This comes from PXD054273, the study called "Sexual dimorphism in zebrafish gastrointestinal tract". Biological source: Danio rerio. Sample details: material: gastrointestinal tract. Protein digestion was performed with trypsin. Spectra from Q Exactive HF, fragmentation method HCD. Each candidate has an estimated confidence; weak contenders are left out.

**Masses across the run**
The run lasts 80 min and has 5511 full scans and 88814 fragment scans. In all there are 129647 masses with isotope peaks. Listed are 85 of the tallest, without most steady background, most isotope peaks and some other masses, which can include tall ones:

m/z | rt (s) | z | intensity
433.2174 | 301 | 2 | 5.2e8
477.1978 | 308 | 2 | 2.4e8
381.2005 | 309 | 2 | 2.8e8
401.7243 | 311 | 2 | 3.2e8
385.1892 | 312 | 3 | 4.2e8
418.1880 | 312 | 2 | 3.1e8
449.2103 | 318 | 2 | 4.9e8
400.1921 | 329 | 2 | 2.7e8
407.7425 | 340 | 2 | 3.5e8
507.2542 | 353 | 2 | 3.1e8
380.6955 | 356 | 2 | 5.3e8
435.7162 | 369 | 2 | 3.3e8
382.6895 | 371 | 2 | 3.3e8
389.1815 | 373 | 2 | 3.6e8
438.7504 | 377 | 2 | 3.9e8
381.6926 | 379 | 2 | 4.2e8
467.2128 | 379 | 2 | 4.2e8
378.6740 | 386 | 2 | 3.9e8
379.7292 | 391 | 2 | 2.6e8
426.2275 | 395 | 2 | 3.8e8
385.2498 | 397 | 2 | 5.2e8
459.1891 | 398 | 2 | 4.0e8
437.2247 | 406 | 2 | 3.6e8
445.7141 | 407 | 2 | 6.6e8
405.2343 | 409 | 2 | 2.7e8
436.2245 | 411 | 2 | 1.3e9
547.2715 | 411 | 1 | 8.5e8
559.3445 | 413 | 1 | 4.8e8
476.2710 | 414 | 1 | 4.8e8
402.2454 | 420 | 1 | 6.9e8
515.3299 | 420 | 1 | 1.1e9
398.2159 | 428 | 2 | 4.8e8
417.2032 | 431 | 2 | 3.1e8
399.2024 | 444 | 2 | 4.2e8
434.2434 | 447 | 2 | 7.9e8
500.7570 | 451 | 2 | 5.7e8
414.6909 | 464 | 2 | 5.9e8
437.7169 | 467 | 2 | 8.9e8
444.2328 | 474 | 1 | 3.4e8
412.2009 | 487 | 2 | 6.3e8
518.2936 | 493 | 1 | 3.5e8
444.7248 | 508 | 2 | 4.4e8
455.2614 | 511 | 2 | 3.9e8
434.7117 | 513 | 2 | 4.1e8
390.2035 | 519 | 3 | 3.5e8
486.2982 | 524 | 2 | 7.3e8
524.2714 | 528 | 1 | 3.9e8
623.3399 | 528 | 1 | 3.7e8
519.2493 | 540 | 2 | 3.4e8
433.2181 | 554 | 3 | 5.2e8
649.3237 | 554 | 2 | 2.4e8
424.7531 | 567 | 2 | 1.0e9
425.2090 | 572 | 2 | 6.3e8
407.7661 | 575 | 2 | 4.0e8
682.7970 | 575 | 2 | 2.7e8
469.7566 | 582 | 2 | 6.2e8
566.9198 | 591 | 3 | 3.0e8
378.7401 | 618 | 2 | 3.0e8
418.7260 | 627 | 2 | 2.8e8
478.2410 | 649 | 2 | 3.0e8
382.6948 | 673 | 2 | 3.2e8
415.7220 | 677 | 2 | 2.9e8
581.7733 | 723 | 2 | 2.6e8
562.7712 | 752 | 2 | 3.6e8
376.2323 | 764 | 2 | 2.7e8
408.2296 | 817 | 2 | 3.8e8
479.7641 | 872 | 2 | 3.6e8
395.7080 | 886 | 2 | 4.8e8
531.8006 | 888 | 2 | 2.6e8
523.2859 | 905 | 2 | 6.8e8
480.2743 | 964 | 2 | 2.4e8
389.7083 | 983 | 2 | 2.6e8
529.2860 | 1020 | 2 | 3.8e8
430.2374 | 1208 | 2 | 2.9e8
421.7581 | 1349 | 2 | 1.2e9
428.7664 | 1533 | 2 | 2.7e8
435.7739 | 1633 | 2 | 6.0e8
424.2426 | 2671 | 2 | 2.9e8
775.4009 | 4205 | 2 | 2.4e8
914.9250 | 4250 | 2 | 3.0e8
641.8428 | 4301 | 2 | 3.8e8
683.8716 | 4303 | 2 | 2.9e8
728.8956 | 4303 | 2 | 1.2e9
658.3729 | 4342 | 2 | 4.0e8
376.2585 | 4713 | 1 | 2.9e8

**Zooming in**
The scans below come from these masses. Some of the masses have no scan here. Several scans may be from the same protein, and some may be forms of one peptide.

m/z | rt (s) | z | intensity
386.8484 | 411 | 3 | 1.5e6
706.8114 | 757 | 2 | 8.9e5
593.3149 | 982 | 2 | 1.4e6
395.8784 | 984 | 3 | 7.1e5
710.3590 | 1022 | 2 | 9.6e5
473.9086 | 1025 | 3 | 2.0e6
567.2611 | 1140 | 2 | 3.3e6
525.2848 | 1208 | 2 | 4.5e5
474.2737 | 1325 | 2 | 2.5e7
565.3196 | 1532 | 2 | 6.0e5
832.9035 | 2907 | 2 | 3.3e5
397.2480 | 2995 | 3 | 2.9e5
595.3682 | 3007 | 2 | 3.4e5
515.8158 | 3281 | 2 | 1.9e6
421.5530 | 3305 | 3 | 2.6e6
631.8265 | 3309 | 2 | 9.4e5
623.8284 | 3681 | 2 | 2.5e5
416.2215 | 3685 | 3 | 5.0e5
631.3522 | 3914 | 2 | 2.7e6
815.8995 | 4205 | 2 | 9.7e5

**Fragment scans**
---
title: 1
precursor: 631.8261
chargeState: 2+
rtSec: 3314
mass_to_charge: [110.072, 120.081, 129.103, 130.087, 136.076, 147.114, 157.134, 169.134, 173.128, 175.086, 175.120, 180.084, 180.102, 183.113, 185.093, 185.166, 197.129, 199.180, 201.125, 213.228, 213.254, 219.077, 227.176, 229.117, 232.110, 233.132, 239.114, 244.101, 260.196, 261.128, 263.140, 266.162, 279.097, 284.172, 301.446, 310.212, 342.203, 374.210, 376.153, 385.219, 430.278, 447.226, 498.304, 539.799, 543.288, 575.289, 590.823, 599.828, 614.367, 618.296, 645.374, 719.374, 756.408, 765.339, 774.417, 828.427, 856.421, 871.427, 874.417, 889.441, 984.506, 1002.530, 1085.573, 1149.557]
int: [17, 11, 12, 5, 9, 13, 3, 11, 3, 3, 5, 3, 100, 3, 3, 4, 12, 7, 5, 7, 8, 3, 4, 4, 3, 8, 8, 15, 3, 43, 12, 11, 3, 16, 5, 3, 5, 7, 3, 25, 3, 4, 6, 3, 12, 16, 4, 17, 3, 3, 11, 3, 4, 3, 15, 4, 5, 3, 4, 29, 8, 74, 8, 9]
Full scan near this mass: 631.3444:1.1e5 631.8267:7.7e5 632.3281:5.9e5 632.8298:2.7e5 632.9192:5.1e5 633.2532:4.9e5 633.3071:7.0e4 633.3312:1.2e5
Interpreted peaks: 147.11 y1, 284.17 y2, 385.22 y3, 498.30 y4, 645.37 y5, 774.42 y6, 889.44 y7, 1002.53 y8, 1149.56 y9, 575.29 y9^2+, 261.13 b2, 374.21 b3, 765.34 b6, 129.10 y1-H2O, 130.09 y1-NH3, 266.16 y2-H2O, 756.41 y6-H2O, 871.43 y7-H2O, 984.51 y8-H2O, 543.29 y9-CH4SO^2+, 197.13 b2-CH4SO, 310.21 b3-CH4SO, 233.13 a2, 599.83 p-CH4SO^2+, 201.13 internal LD-CO, 229.12 internal LD, 239.11 internal TH, 376.15 internal M[Oxidation]LD, 110.07 H immonium, 120.08 F immonium
Candidate sequences:
1) IM[Oxidation]LDEFITHK | 99%
From: Alcohol dehydrogenase 8a (adh8a, Q6P0S5)

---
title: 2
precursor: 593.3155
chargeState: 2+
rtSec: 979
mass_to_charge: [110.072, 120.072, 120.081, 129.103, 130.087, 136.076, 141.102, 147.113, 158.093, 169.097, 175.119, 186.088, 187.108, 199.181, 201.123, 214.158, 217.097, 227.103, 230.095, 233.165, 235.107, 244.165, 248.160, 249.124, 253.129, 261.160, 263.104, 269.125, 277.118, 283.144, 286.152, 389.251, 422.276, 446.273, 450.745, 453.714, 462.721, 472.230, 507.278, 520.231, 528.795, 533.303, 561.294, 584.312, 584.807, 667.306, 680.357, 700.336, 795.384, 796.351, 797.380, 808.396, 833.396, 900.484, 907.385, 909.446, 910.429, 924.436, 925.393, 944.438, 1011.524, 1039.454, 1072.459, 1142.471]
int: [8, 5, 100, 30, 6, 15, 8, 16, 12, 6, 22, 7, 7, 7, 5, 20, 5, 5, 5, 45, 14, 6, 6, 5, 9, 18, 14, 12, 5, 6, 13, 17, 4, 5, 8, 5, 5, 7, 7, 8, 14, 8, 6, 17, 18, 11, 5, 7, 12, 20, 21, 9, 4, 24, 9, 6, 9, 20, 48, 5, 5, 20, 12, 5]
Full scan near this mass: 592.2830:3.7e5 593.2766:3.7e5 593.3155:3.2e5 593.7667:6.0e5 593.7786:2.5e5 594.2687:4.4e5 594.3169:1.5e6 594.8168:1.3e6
Interpreted peaks: 175.12 y1, 389.25 y3, 561.29 y5, 900.48 y8, 450.75 y8^2+, 528.80 y9^2+, 286.15 b2, 797.38 b7, 1011.52 b9, 158.09 y1-NH3, 269.13 b2-NH3, 584.31 p-H2O^2+, 584.81 p-NH3^2+
Candidate sequences:
1) ERPEIGDTIR | 98%
From: Chaperone Ric-8B (ric8b, Q6DRJ9)
Probable second peptide in the scan: LFEEC[Carbamidomethyl]STATK (2+), giving 147.11 y1, 248.16 y2, 261.16 b2, 507.28 y5, 667.31 y6, 796.35 y7, 925.39 y8, 1072.46 y9

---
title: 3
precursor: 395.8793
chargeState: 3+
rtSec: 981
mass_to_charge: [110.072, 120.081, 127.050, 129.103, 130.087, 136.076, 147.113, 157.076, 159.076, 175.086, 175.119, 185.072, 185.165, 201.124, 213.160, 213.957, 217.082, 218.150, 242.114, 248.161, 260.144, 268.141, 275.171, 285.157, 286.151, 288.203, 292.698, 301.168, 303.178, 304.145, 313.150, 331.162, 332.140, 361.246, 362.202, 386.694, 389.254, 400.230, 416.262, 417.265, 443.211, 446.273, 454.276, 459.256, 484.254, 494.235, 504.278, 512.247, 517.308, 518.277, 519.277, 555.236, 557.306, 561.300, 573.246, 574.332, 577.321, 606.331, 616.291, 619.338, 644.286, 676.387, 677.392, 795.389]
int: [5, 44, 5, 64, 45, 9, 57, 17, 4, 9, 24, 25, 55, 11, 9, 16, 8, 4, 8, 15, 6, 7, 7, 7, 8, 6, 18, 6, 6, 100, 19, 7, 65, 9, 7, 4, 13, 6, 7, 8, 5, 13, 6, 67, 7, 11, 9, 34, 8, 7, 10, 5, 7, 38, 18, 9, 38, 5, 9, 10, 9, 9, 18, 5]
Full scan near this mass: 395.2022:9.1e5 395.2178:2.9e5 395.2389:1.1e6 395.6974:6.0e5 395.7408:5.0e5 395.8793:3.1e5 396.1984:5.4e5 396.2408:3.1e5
Same neutral mass as scan 2, in a different charge state and at about the same time. Recurring here: scan 2's b2, y1, y3 and y5.
Interpreted peaks: 175.12 y1, 288.20 y2, 389.25 y3, 504.28 y4, 561.30 y5, 286.15 b2, 512.25 b4, 268.14 b2-H2O, 494.24 b4-H2O, 484.25 a4
Candidate sequences:
1) ERPEIGDTIR | 90%
From: Chaperone Ric-8B (ric8b, Q6DRJ9)

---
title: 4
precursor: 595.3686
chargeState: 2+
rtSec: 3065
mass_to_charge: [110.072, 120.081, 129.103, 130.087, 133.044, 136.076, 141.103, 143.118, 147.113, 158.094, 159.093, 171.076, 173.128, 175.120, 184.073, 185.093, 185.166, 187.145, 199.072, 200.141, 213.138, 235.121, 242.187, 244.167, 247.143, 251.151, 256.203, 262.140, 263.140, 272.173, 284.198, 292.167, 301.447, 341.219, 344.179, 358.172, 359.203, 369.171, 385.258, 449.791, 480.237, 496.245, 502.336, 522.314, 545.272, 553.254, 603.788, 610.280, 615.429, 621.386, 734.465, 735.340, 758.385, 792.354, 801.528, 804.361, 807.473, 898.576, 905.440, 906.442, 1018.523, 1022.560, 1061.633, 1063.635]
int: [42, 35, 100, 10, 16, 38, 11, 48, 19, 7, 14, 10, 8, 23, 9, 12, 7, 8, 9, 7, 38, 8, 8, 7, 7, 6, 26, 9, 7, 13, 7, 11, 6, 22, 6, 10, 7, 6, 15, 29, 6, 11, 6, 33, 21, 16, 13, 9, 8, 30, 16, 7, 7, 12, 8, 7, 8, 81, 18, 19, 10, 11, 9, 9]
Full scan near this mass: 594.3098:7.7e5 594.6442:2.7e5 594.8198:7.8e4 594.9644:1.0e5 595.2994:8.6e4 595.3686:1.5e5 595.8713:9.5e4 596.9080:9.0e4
Interpreted peaks: 175.12 y1, 502.34 y4, 615.43 y5, 801.53 y7, 898.58 y8, 449.79 y8^2+, 1061.63 y9, 292.17 b2, 158.09 y1-NH3, 522.31 y9-H2O^2+, 136.08 Y immonium
Candidate sequences:
1) KYPSVITIIR | 99%
From: Uncharacterized protein LOC447817 (zgc:92161, A0A0R4IXF5)

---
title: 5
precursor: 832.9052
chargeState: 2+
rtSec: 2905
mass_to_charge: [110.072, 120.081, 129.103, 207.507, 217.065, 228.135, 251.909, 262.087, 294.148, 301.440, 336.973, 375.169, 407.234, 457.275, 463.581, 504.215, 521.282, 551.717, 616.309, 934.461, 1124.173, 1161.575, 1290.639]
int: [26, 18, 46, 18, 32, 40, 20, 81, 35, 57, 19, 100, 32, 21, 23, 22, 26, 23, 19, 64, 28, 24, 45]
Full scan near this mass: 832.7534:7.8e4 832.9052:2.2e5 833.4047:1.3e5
Interpreted peaks: 294.15 y2, 407.23 y3, 521.28 y4, 934.46 y8, 1161.58 y10, 1290.64 y11, 262.09 b2, 375.17 b3, 504.22 b4, 129.10 y1-H2O, 457.28 y4-CH4SO, 228.14 internal NL
Candidate sequences:
1) M[Oxidation]NLEQVNDAINLM[Oxidation]K | 99%
From: Alcohol dehydrogenase 8a (adh8a, Q6P0S5)

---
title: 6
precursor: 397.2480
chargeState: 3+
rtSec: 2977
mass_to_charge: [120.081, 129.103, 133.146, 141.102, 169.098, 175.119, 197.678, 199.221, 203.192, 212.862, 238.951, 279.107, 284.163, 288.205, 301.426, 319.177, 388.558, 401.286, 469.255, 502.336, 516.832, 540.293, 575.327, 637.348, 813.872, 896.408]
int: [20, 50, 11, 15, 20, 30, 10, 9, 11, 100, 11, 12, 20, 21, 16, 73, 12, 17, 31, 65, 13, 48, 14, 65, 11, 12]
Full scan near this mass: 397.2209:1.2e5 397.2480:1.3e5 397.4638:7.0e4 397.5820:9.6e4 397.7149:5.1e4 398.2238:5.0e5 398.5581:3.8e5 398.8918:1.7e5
Interpreted peaks: 175.12 y1, 288.21 y2, 401.29 y3, 502.34 y4, 575.33 b5, 284.16 internal PSV
Candidate sequences:
1) KYPSVITIIR | 99%
From: Uncharacterized protein LOC447817 (zgc:92161, A0A0R4IXF5)

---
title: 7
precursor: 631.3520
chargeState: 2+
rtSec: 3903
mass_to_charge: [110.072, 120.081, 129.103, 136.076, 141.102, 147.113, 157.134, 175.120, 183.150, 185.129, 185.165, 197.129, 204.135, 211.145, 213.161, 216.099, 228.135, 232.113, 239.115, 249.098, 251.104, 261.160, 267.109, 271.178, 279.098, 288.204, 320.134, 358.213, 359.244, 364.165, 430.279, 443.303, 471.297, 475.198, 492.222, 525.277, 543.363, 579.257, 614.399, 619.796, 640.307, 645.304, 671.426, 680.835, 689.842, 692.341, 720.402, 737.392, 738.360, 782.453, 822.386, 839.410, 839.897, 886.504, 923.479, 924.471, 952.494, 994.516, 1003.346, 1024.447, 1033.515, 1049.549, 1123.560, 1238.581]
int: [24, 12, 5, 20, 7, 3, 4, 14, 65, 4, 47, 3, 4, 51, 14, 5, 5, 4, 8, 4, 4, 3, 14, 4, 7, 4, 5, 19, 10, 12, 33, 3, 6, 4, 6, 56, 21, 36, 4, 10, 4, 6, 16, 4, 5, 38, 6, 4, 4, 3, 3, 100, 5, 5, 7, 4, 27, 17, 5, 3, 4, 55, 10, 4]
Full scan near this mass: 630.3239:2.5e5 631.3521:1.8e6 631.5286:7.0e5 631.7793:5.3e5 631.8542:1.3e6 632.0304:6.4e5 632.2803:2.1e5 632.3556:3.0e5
Interpreted peaks: 147.11 y1, 204.14 y2, 364.17 y3, 492.22 y4, 579.26 y5, 692.34 y6, 839.41 y7, 952.49 y8, 1049.55 y9, 525.28 y9^2+, 213.16 b2, 129.10 y1-H2O, 475.20 y4-NH3, 822.39 y7-NH3, 185.17 a2, 183.15 internal IP-CO, 211.15 internal IP, 216.10 internal SQ, 261.16 internal LF, 358.21 internal PLF, 471.30 internal IPLF, 120.08 F immonium
Candidate sequences:
1) VIPLFLSQC[Carbamidomethyl]GK | 99%
From: Alcohol dehydrogenase 8a (adh8a, Q6P0S5)

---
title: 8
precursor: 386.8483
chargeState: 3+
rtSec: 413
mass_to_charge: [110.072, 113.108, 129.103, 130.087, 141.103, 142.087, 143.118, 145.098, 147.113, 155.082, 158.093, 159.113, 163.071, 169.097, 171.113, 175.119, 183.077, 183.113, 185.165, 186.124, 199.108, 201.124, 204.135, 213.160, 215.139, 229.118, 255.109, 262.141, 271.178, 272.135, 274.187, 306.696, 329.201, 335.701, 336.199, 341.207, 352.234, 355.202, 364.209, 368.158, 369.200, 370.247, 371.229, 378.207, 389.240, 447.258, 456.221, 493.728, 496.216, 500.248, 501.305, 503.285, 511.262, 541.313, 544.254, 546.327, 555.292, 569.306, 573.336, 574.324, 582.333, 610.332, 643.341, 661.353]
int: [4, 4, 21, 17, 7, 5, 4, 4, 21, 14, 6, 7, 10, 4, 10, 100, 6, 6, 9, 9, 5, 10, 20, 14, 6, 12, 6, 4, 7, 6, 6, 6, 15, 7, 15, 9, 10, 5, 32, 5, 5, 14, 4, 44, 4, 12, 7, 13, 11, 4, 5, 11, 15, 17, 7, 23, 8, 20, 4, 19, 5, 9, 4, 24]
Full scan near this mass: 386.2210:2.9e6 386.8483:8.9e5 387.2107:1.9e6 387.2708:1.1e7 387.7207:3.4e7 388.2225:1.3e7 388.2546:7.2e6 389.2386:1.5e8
Interpreted peaks: 175.12 y1, 555.29 y5, 493.73 y8^2+, 544.25 y9^2+, 158.09 y1-NH3, 155.08 b2-H2O, 145.10 a2
Candidate sequences:
1) ATC[Carbamidomethyl]RDPEGPR | 65%
From: Uncharacterized protein LOC447817 (zgc:92161, A0A0R4IXF5), if the peptide is right

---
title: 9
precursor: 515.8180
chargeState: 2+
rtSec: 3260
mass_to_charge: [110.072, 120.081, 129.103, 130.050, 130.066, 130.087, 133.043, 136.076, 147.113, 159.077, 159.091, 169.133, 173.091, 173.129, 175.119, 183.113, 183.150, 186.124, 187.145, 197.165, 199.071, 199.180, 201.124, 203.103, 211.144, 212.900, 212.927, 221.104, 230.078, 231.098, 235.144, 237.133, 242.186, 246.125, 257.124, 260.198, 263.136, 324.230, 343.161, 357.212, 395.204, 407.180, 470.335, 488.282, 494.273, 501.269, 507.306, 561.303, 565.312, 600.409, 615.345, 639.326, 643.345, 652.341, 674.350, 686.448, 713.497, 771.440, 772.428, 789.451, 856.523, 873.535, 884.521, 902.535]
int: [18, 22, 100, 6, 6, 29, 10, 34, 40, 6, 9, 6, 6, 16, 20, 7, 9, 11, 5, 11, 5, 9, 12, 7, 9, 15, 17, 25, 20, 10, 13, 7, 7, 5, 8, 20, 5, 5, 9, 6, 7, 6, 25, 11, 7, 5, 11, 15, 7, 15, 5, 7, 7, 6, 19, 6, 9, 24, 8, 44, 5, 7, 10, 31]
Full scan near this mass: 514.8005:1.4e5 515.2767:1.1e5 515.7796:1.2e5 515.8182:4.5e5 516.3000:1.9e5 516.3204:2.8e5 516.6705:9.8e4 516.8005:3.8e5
Interpreted peaks: 147.11 y1, 260.20 y2, 470.34 y4, 789.45 y7, 902.54 y8, 242.19 b2, 357.21 b3, 561.30 b5, 771.44 b7, 884.52 b8, 129.10 y1-H2O, 130.09 y1-NH3, 772.43 y7-NH3, 507.31 p-NH3^2+, 324.23 internal PLL, 120.08 F immonium
Candidate sequences:
1) KLDGFPLLK | 99%
From: Small nuclear ribonucleoprotein polypeptide A' (snrpa1, F1R300)

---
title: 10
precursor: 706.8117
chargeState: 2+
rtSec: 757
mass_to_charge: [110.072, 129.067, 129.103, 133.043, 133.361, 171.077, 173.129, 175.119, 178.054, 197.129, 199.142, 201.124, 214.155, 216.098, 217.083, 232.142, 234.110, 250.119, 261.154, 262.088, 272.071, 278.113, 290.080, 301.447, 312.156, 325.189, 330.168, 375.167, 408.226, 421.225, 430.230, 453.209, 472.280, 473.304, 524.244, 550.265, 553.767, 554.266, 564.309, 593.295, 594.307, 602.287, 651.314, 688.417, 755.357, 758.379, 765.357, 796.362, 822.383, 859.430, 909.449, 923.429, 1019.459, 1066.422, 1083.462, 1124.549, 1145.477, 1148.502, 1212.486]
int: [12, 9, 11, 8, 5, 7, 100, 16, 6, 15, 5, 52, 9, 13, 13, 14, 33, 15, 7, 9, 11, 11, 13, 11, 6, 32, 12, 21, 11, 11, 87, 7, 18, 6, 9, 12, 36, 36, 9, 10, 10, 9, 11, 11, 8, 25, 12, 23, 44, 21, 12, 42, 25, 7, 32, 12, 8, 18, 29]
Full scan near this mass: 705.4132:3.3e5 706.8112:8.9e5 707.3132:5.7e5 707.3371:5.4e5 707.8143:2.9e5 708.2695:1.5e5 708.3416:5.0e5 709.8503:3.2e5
Interpreted peaks: 175.12 y1, 421.23 y3, 550.27 y4, 651.31 y5, 765.36 y6, 822.38 y7, 923.43 y8, 1083.46 y9, 1212.49 y10, 201.12 b2, 330.17 b3, 758.38 y7-CH4SO, 859.43 y8-CH4SO, 453.21 y8-H2O^2+, 1019.46 y9-CH4SO, 1066.42 y9-NH3, 1148.50 y10-CH4SO, 312.16 b3-H2O, 173.13 a2, 133.04 C(cam) immonium
Candidate sequences:
1) SIEC[Carbamidomethyl]TGNTEVM[Oxidation]R | 99%
From: Alcohol dehydrogenase 8a (adh8a, Q6P0S5)

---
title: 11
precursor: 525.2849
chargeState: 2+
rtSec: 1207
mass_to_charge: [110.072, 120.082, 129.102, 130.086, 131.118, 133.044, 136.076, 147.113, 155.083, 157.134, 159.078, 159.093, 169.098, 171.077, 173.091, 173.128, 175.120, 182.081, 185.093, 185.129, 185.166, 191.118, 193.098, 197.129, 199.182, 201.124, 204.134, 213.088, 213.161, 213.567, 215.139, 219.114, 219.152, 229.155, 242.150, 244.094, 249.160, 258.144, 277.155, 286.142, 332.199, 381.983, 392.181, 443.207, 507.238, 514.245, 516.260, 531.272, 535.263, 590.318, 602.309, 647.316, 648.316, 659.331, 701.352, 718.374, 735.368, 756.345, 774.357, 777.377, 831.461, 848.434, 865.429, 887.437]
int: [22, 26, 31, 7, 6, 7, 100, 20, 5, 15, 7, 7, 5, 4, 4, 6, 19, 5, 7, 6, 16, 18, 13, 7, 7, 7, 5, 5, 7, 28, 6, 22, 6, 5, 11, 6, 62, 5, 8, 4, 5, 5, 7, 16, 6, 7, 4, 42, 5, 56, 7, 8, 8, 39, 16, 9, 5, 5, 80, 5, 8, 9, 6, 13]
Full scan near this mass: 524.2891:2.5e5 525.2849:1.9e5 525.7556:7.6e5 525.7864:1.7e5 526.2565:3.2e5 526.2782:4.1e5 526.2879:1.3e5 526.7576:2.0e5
Interpreted peaks: 147.11 y1, 831.46 y7, 219.11 b2, 332.20 b3, 718.37 b6, 129.10 y1-H2O, 130.09 y1-NH3, 201.12 y2-NH3, 701.35 b6-NH3, 191.12 a2, 120.08 F immonium
Candidate sequences:
1) AFLEEKNAK | 90%
From: Dedicator of cytokinesis protein 10 isoform X1 (dock10, A0AB40ECN0)
Probable second peptide in the scan: YLDGAPVC[Carbamidomethyl]R (2+), giving 175.12 y1, 277.16 b2, 392.18 b3, 531.27 y4, 602.31 y5, 659.33 y6, 774.36 y7

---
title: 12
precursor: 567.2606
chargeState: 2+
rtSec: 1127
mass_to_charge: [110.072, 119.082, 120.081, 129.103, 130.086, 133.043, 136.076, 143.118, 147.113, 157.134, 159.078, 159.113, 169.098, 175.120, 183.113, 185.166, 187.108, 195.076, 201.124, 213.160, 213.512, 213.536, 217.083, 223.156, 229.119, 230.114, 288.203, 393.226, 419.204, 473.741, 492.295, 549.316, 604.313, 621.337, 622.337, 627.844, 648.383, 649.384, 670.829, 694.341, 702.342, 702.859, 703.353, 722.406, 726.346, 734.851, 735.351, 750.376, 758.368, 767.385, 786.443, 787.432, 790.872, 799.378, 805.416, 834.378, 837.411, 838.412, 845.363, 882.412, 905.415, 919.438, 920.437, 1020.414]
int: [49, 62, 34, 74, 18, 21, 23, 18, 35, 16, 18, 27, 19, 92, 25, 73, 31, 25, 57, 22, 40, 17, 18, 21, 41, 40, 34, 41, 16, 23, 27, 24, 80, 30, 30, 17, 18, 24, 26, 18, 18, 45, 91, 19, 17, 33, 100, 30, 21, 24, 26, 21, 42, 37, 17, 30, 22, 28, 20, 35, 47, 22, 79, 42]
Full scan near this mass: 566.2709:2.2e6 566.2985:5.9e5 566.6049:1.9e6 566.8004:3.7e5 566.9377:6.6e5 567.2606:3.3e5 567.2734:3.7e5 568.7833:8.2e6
Interpreted peaks: 147.11 y1, 604.31 y5, 834.38 y7, 905.42 y8, 1020.41 y9, 229.12 b2, 129.10 y1-H2O, 130.09 y1-NH3, 201.12 a2, 133.04 C(cam) immonium
Candidate sequences:
1) LDADDPC[Carbamidomethyl]SIK | 99%
From: Uncharacterized protein LOC447817 (zgc:92161, A0A0R4IXF5)
Probable second peptide in the scan: TQERPM[Oxidation]TSEEVFAR (3+), giving 175.12 y1, 230.11 b2, 393.23 y3, 492.30 y4, 621.34 y5, 750.38 y6, 837.41 y7

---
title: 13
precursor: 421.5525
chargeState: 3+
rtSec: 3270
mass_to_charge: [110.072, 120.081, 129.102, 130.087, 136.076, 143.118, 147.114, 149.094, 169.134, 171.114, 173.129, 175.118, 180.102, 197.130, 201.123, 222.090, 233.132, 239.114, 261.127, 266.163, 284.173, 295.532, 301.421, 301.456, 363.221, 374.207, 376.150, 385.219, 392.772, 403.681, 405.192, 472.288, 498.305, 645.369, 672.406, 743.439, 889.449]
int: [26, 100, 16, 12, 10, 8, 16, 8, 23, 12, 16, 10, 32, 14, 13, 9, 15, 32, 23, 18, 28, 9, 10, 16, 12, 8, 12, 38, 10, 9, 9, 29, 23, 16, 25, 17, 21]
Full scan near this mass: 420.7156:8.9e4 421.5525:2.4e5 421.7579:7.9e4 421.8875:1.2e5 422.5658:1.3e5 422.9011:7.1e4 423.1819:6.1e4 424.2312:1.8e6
The same neutral mass as scan 1, in a different charge state. Recurring here: that scan's b2, b3, y1, y2, y3, y4, y5 and y7.
Interpreted peaks: 147.11 y1, 284.17 y2, 385.22 y3, 498.31 y4, 645.37 y5, 889.45 y7, 261.13 b2, 374.21 b3, 129.10 y1-H2O, 130.09 y1-NH3, 266.16 y2-H2O, 197.13 b2-CH4SO, 233.13 a2, 239.11 internal TH, 110.07 H immonium, 120.08 F immonium
Candidate sequences:
1) IM[Oxidation]LDEFITHK | 99%
From: Alcohol dehydrogenase 8a (adh8a, Q6P0S5)

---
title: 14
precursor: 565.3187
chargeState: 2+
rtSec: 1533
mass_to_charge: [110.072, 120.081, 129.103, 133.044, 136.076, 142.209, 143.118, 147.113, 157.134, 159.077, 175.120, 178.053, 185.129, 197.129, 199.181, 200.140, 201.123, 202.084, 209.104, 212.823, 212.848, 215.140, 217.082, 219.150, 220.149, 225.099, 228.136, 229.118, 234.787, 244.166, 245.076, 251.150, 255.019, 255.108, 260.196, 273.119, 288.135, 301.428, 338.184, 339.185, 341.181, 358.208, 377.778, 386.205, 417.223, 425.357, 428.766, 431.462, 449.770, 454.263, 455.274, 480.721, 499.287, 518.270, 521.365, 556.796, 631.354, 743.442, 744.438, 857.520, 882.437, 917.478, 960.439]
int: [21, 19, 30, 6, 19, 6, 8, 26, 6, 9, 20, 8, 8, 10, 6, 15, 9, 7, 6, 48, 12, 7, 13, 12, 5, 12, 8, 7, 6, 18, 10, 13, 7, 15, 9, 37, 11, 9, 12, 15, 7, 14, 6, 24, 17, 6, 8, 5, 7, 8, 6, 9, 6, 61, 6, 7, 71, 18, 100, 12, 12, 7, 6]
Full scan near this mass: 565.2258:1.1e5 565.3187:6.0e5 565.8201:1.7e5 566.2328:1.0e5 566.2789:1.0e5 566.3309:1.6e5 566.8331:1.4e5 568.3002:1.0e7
Interpreted peaks: 175.12 y1, 417.22 y4, 518.27 y5, 631.35 y6, 744.44 y7, 857.52 y8, 159.08 b2, 273.12 b3, 386.21 b4, 499.29 b5, 255.11 b3-H2O, 358.21 a4
Candidate sequences:
1) ASNILITGANR | 99%
From: Uncharacterized protein LOC447817 (zgc:92161, A0A0R4IXF5)

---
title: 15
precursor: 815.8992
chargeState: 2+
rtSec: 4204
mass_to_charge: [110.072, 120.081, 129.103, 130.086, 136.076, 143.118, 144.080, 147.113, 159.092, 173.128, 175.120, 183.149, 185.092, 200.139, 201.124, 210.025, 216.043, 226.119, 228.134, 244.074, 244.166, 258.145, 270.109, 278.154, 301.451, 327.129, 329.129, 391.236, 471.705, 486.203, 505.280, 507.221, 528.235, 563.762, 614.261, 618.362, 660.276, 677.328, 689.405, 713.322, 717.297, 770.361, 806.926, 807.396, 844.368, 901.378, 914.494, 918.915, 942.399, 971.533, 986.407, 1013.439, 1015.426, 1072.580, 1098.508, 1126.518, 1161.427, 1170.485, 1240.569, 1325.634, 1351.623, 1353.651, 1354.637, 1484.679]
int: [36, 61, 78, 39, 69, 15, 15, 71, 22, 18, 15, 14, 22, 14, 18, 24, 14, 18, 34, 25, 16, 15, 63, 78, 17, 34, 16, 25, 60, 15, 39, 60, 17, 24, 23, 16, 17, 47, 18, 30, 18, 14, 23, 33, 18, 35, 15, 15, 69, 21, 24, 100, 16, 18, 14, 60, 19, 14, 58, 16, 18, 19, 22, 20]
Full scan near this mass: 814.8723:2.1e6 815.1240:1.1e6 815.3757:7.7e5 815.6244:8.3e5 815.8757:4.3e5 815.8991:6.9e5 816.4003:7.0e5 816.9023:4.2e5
Interpreted peaks: 147.11 y1, 278.15 y2, 391.24 y3, 505.28 y4, 618.36 y5, 689.41 y6, 486.20 b4, 614.26 b5, 713.32 b6, 942.40 b8, 1013.44 b9, 1126.52 b10, 1240.57 b11, 1353.65 b12, 1484.68 b13, 129.10 y1-H2O, 130.09 y1-NH3, 244.07 b2-H2O, 807.40 p-NH3^2+
Candidate sequences:
1) M[Oxidation]NLE[Dehydrated]QVNDAINLMK | 70%
From: Alcohol dehydrogenase 8a (adh8a, Q6P0S5), if the peptide is right

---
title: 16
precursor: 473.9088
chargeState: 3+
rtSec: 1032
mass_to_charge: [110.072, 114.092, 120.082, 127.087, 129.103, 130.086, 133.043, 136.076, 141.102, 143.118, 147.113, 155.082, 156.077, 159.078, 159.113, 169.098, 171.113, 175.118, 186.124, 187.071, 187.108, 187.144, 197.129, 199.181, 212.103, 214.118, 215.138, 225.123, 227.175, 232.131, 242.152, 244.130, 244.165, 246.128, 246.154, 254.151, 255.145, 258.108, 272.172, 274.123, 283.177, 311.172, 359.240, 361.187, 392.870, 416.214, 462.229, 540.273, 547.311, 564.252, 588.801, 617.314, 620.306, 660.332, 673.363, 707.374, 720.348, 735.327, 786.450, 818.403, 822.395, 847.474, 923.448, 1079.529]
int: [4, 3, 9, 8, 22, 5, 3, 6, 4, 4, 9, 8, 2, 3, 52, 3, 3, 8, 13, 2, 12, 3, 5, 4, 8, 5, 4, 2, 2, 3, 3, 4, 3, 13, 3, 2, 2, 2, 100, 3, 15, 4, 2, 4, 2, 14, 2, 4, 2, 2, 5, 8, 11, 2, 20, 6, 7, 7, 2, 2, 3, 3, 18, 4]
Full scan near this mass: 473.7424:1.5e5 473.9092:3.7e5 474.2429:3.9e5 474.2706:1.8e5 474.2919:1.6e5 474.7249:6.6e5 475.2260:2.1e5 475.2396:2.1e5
Interpreted peaks: 147.11 y1, 416.21 y4, 707.37 y6, 822.40 y7, 923.45 y8, 462.23 y8^2+, 1079.53 y10, 540.27 y10^2+, 588.80 y11^2+, 392.87 y11^3+, 617.31 y12^2+, 187.11 b2, 244.13 b3, 129.10 y1-H2O, 130.09 y1-NH3, 169.10 b2-H2O, 159.11 a2, 212.10 internal GPG, 254.15 internal VGP, 283.18 internal KPG, 311.17 internal VGPG, 136.08 Y immonium
Candidate sequences:
1) SVGPGVTDYKPGDK | 99%
From: Alcohol dehydrogenase 8a (adh8a, Q6P0S5)

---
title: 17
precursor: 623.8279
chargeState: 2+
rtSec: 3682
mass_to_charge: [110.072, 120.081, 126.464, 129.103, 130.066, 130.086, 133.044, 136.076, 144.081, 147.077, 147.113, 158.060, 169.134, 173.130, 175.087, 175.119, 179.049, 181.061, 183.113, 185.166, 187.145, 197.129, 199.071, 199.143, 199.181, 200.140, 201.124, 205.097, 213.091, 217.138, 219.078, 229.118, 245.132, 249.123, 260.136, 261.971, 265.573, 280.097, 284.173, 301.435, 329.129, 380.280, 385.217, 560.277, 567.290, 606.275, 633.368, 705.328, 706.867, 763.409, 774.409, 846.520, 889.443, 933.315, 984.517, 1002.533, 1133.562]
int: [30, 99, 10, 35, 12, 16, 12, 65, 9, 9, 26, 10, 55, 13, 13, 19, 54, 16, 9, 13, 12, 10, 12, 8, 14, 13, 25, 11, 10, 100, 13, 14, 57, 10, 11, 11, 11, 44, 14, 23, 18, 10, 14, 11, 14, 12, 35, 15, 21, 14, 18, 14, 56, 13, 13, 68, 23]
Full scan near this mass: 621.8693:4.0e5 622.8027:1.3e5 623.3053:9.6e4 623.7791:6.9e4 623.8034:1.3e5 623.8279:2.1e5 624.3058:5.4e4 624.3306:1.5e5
Relative to scan 13, the neutral mass is about 15.99 Da lighter. Recurring here: scan 13's y1, y2, y3 and y7. Shifted by that mass: scan 13's b2 to 245.13.
Interpreted peaks: 147.11 y1, 284.17 y2, 385.22 y3, 774.41 y6, 889.44 y7, 1002.53 y8, 1133.56 y9, 567.29 y9^2+, 245.13 b2, 129.10 y1-H2O, 130.09 y1-NH3, 984.52 y8-H2O, 217.14 a2, 201.12 internal LD-CO, 229.12 internal LD, 110.07 H immonium, 120.08 F immonium
Candidate sequences:
1) IMLDEFITHK | 99%
From: Alcohol dehydrogenase 8a (adh8a, Q6P0S5)

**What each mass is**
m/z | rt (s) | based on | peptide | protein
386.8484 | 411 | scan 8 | ATC[Carbamidomethyl]RDPEGPR (uncertain) | Uncharacterized protein LOC447817 (A0A0R4IXF5), if the peptide is right
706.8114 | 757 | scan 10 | SIEC[Carbamidomethyl]TGNTEVM[Oxidation]R | adh8a
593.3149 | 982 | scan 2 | ERPEIGDTIR | ric8b
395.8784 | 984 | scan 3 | ERPEIGDTIR | ric8b
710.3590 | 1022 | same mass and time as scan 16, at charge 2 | SVGPGVTDYKPGDK | adh8a
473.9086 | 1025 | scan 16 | SVGPGVTDYKPGDK | adh8a
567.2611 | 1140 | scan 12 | LDADDPC[Carbamidomethyl]SIK | Uncharacterized protein LOC447817 (A0A0R4IXF5)
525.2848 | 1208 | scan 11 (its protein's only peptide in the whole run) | AFLEEKNAK | dock10 (rests on one peptide)
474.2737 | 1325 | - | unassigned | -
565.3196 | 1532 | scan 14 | ASNILITGANR | Uncharacterized protein LOC447817 (A0A0R4IXF5)
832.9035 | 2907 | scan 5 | M[Oxidation]NLEQVNDAINLM[Oxidation]K | adh8a
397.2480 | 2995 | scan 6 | KYPSVITIIR | Uncharacterized protein LOC447817 (A0A0R4IXF5)
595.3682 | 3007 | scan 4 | KYPSVITIIR | Uncharacterized protein LOC447817 (A0A0R4IXF5)
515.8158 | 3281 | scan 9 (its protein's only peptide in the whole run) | KLDGFPLLK | snrpa1 (rests on one peptide)
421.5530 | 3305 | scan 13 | IM[Oxidation]LDEFITHK | adh8a
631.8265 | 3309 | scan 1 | IM[Oxidation]LDEFITHK | adh8a
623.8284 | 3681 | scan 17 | IMLDEFITHK | adh8a
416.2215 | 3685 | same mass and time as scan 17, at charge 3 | IMLDEFITHK | adh8a
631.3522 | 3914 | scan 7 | VIPLFLSQC[Carbamidomethyl]GK | adh8a
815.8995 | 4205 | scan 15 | M[Oxidation]NLE[Dehydrated]QVNDAINLMK (uncertain) | adh8a, if the peptide is right

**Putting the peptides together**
- Scans 1, 5, 7, 10, 13, 16 and 17: 5 peptides of Alcohol dehydrogenase 8a (adh8a, Q6P0S5). These scans cover residues 76-100, 267-278 and 341-364 of its 377 residues. Scan 15 may belong here too.
- Scans 4, 6, 12 and 14: 3 peptides of Uncharacterized protein LOC447817 (zgc:92161, A0A0R4IXF5). These scans cover residues 6-16 and 57-76 of its 258 residues. Scan 8 may belong here too.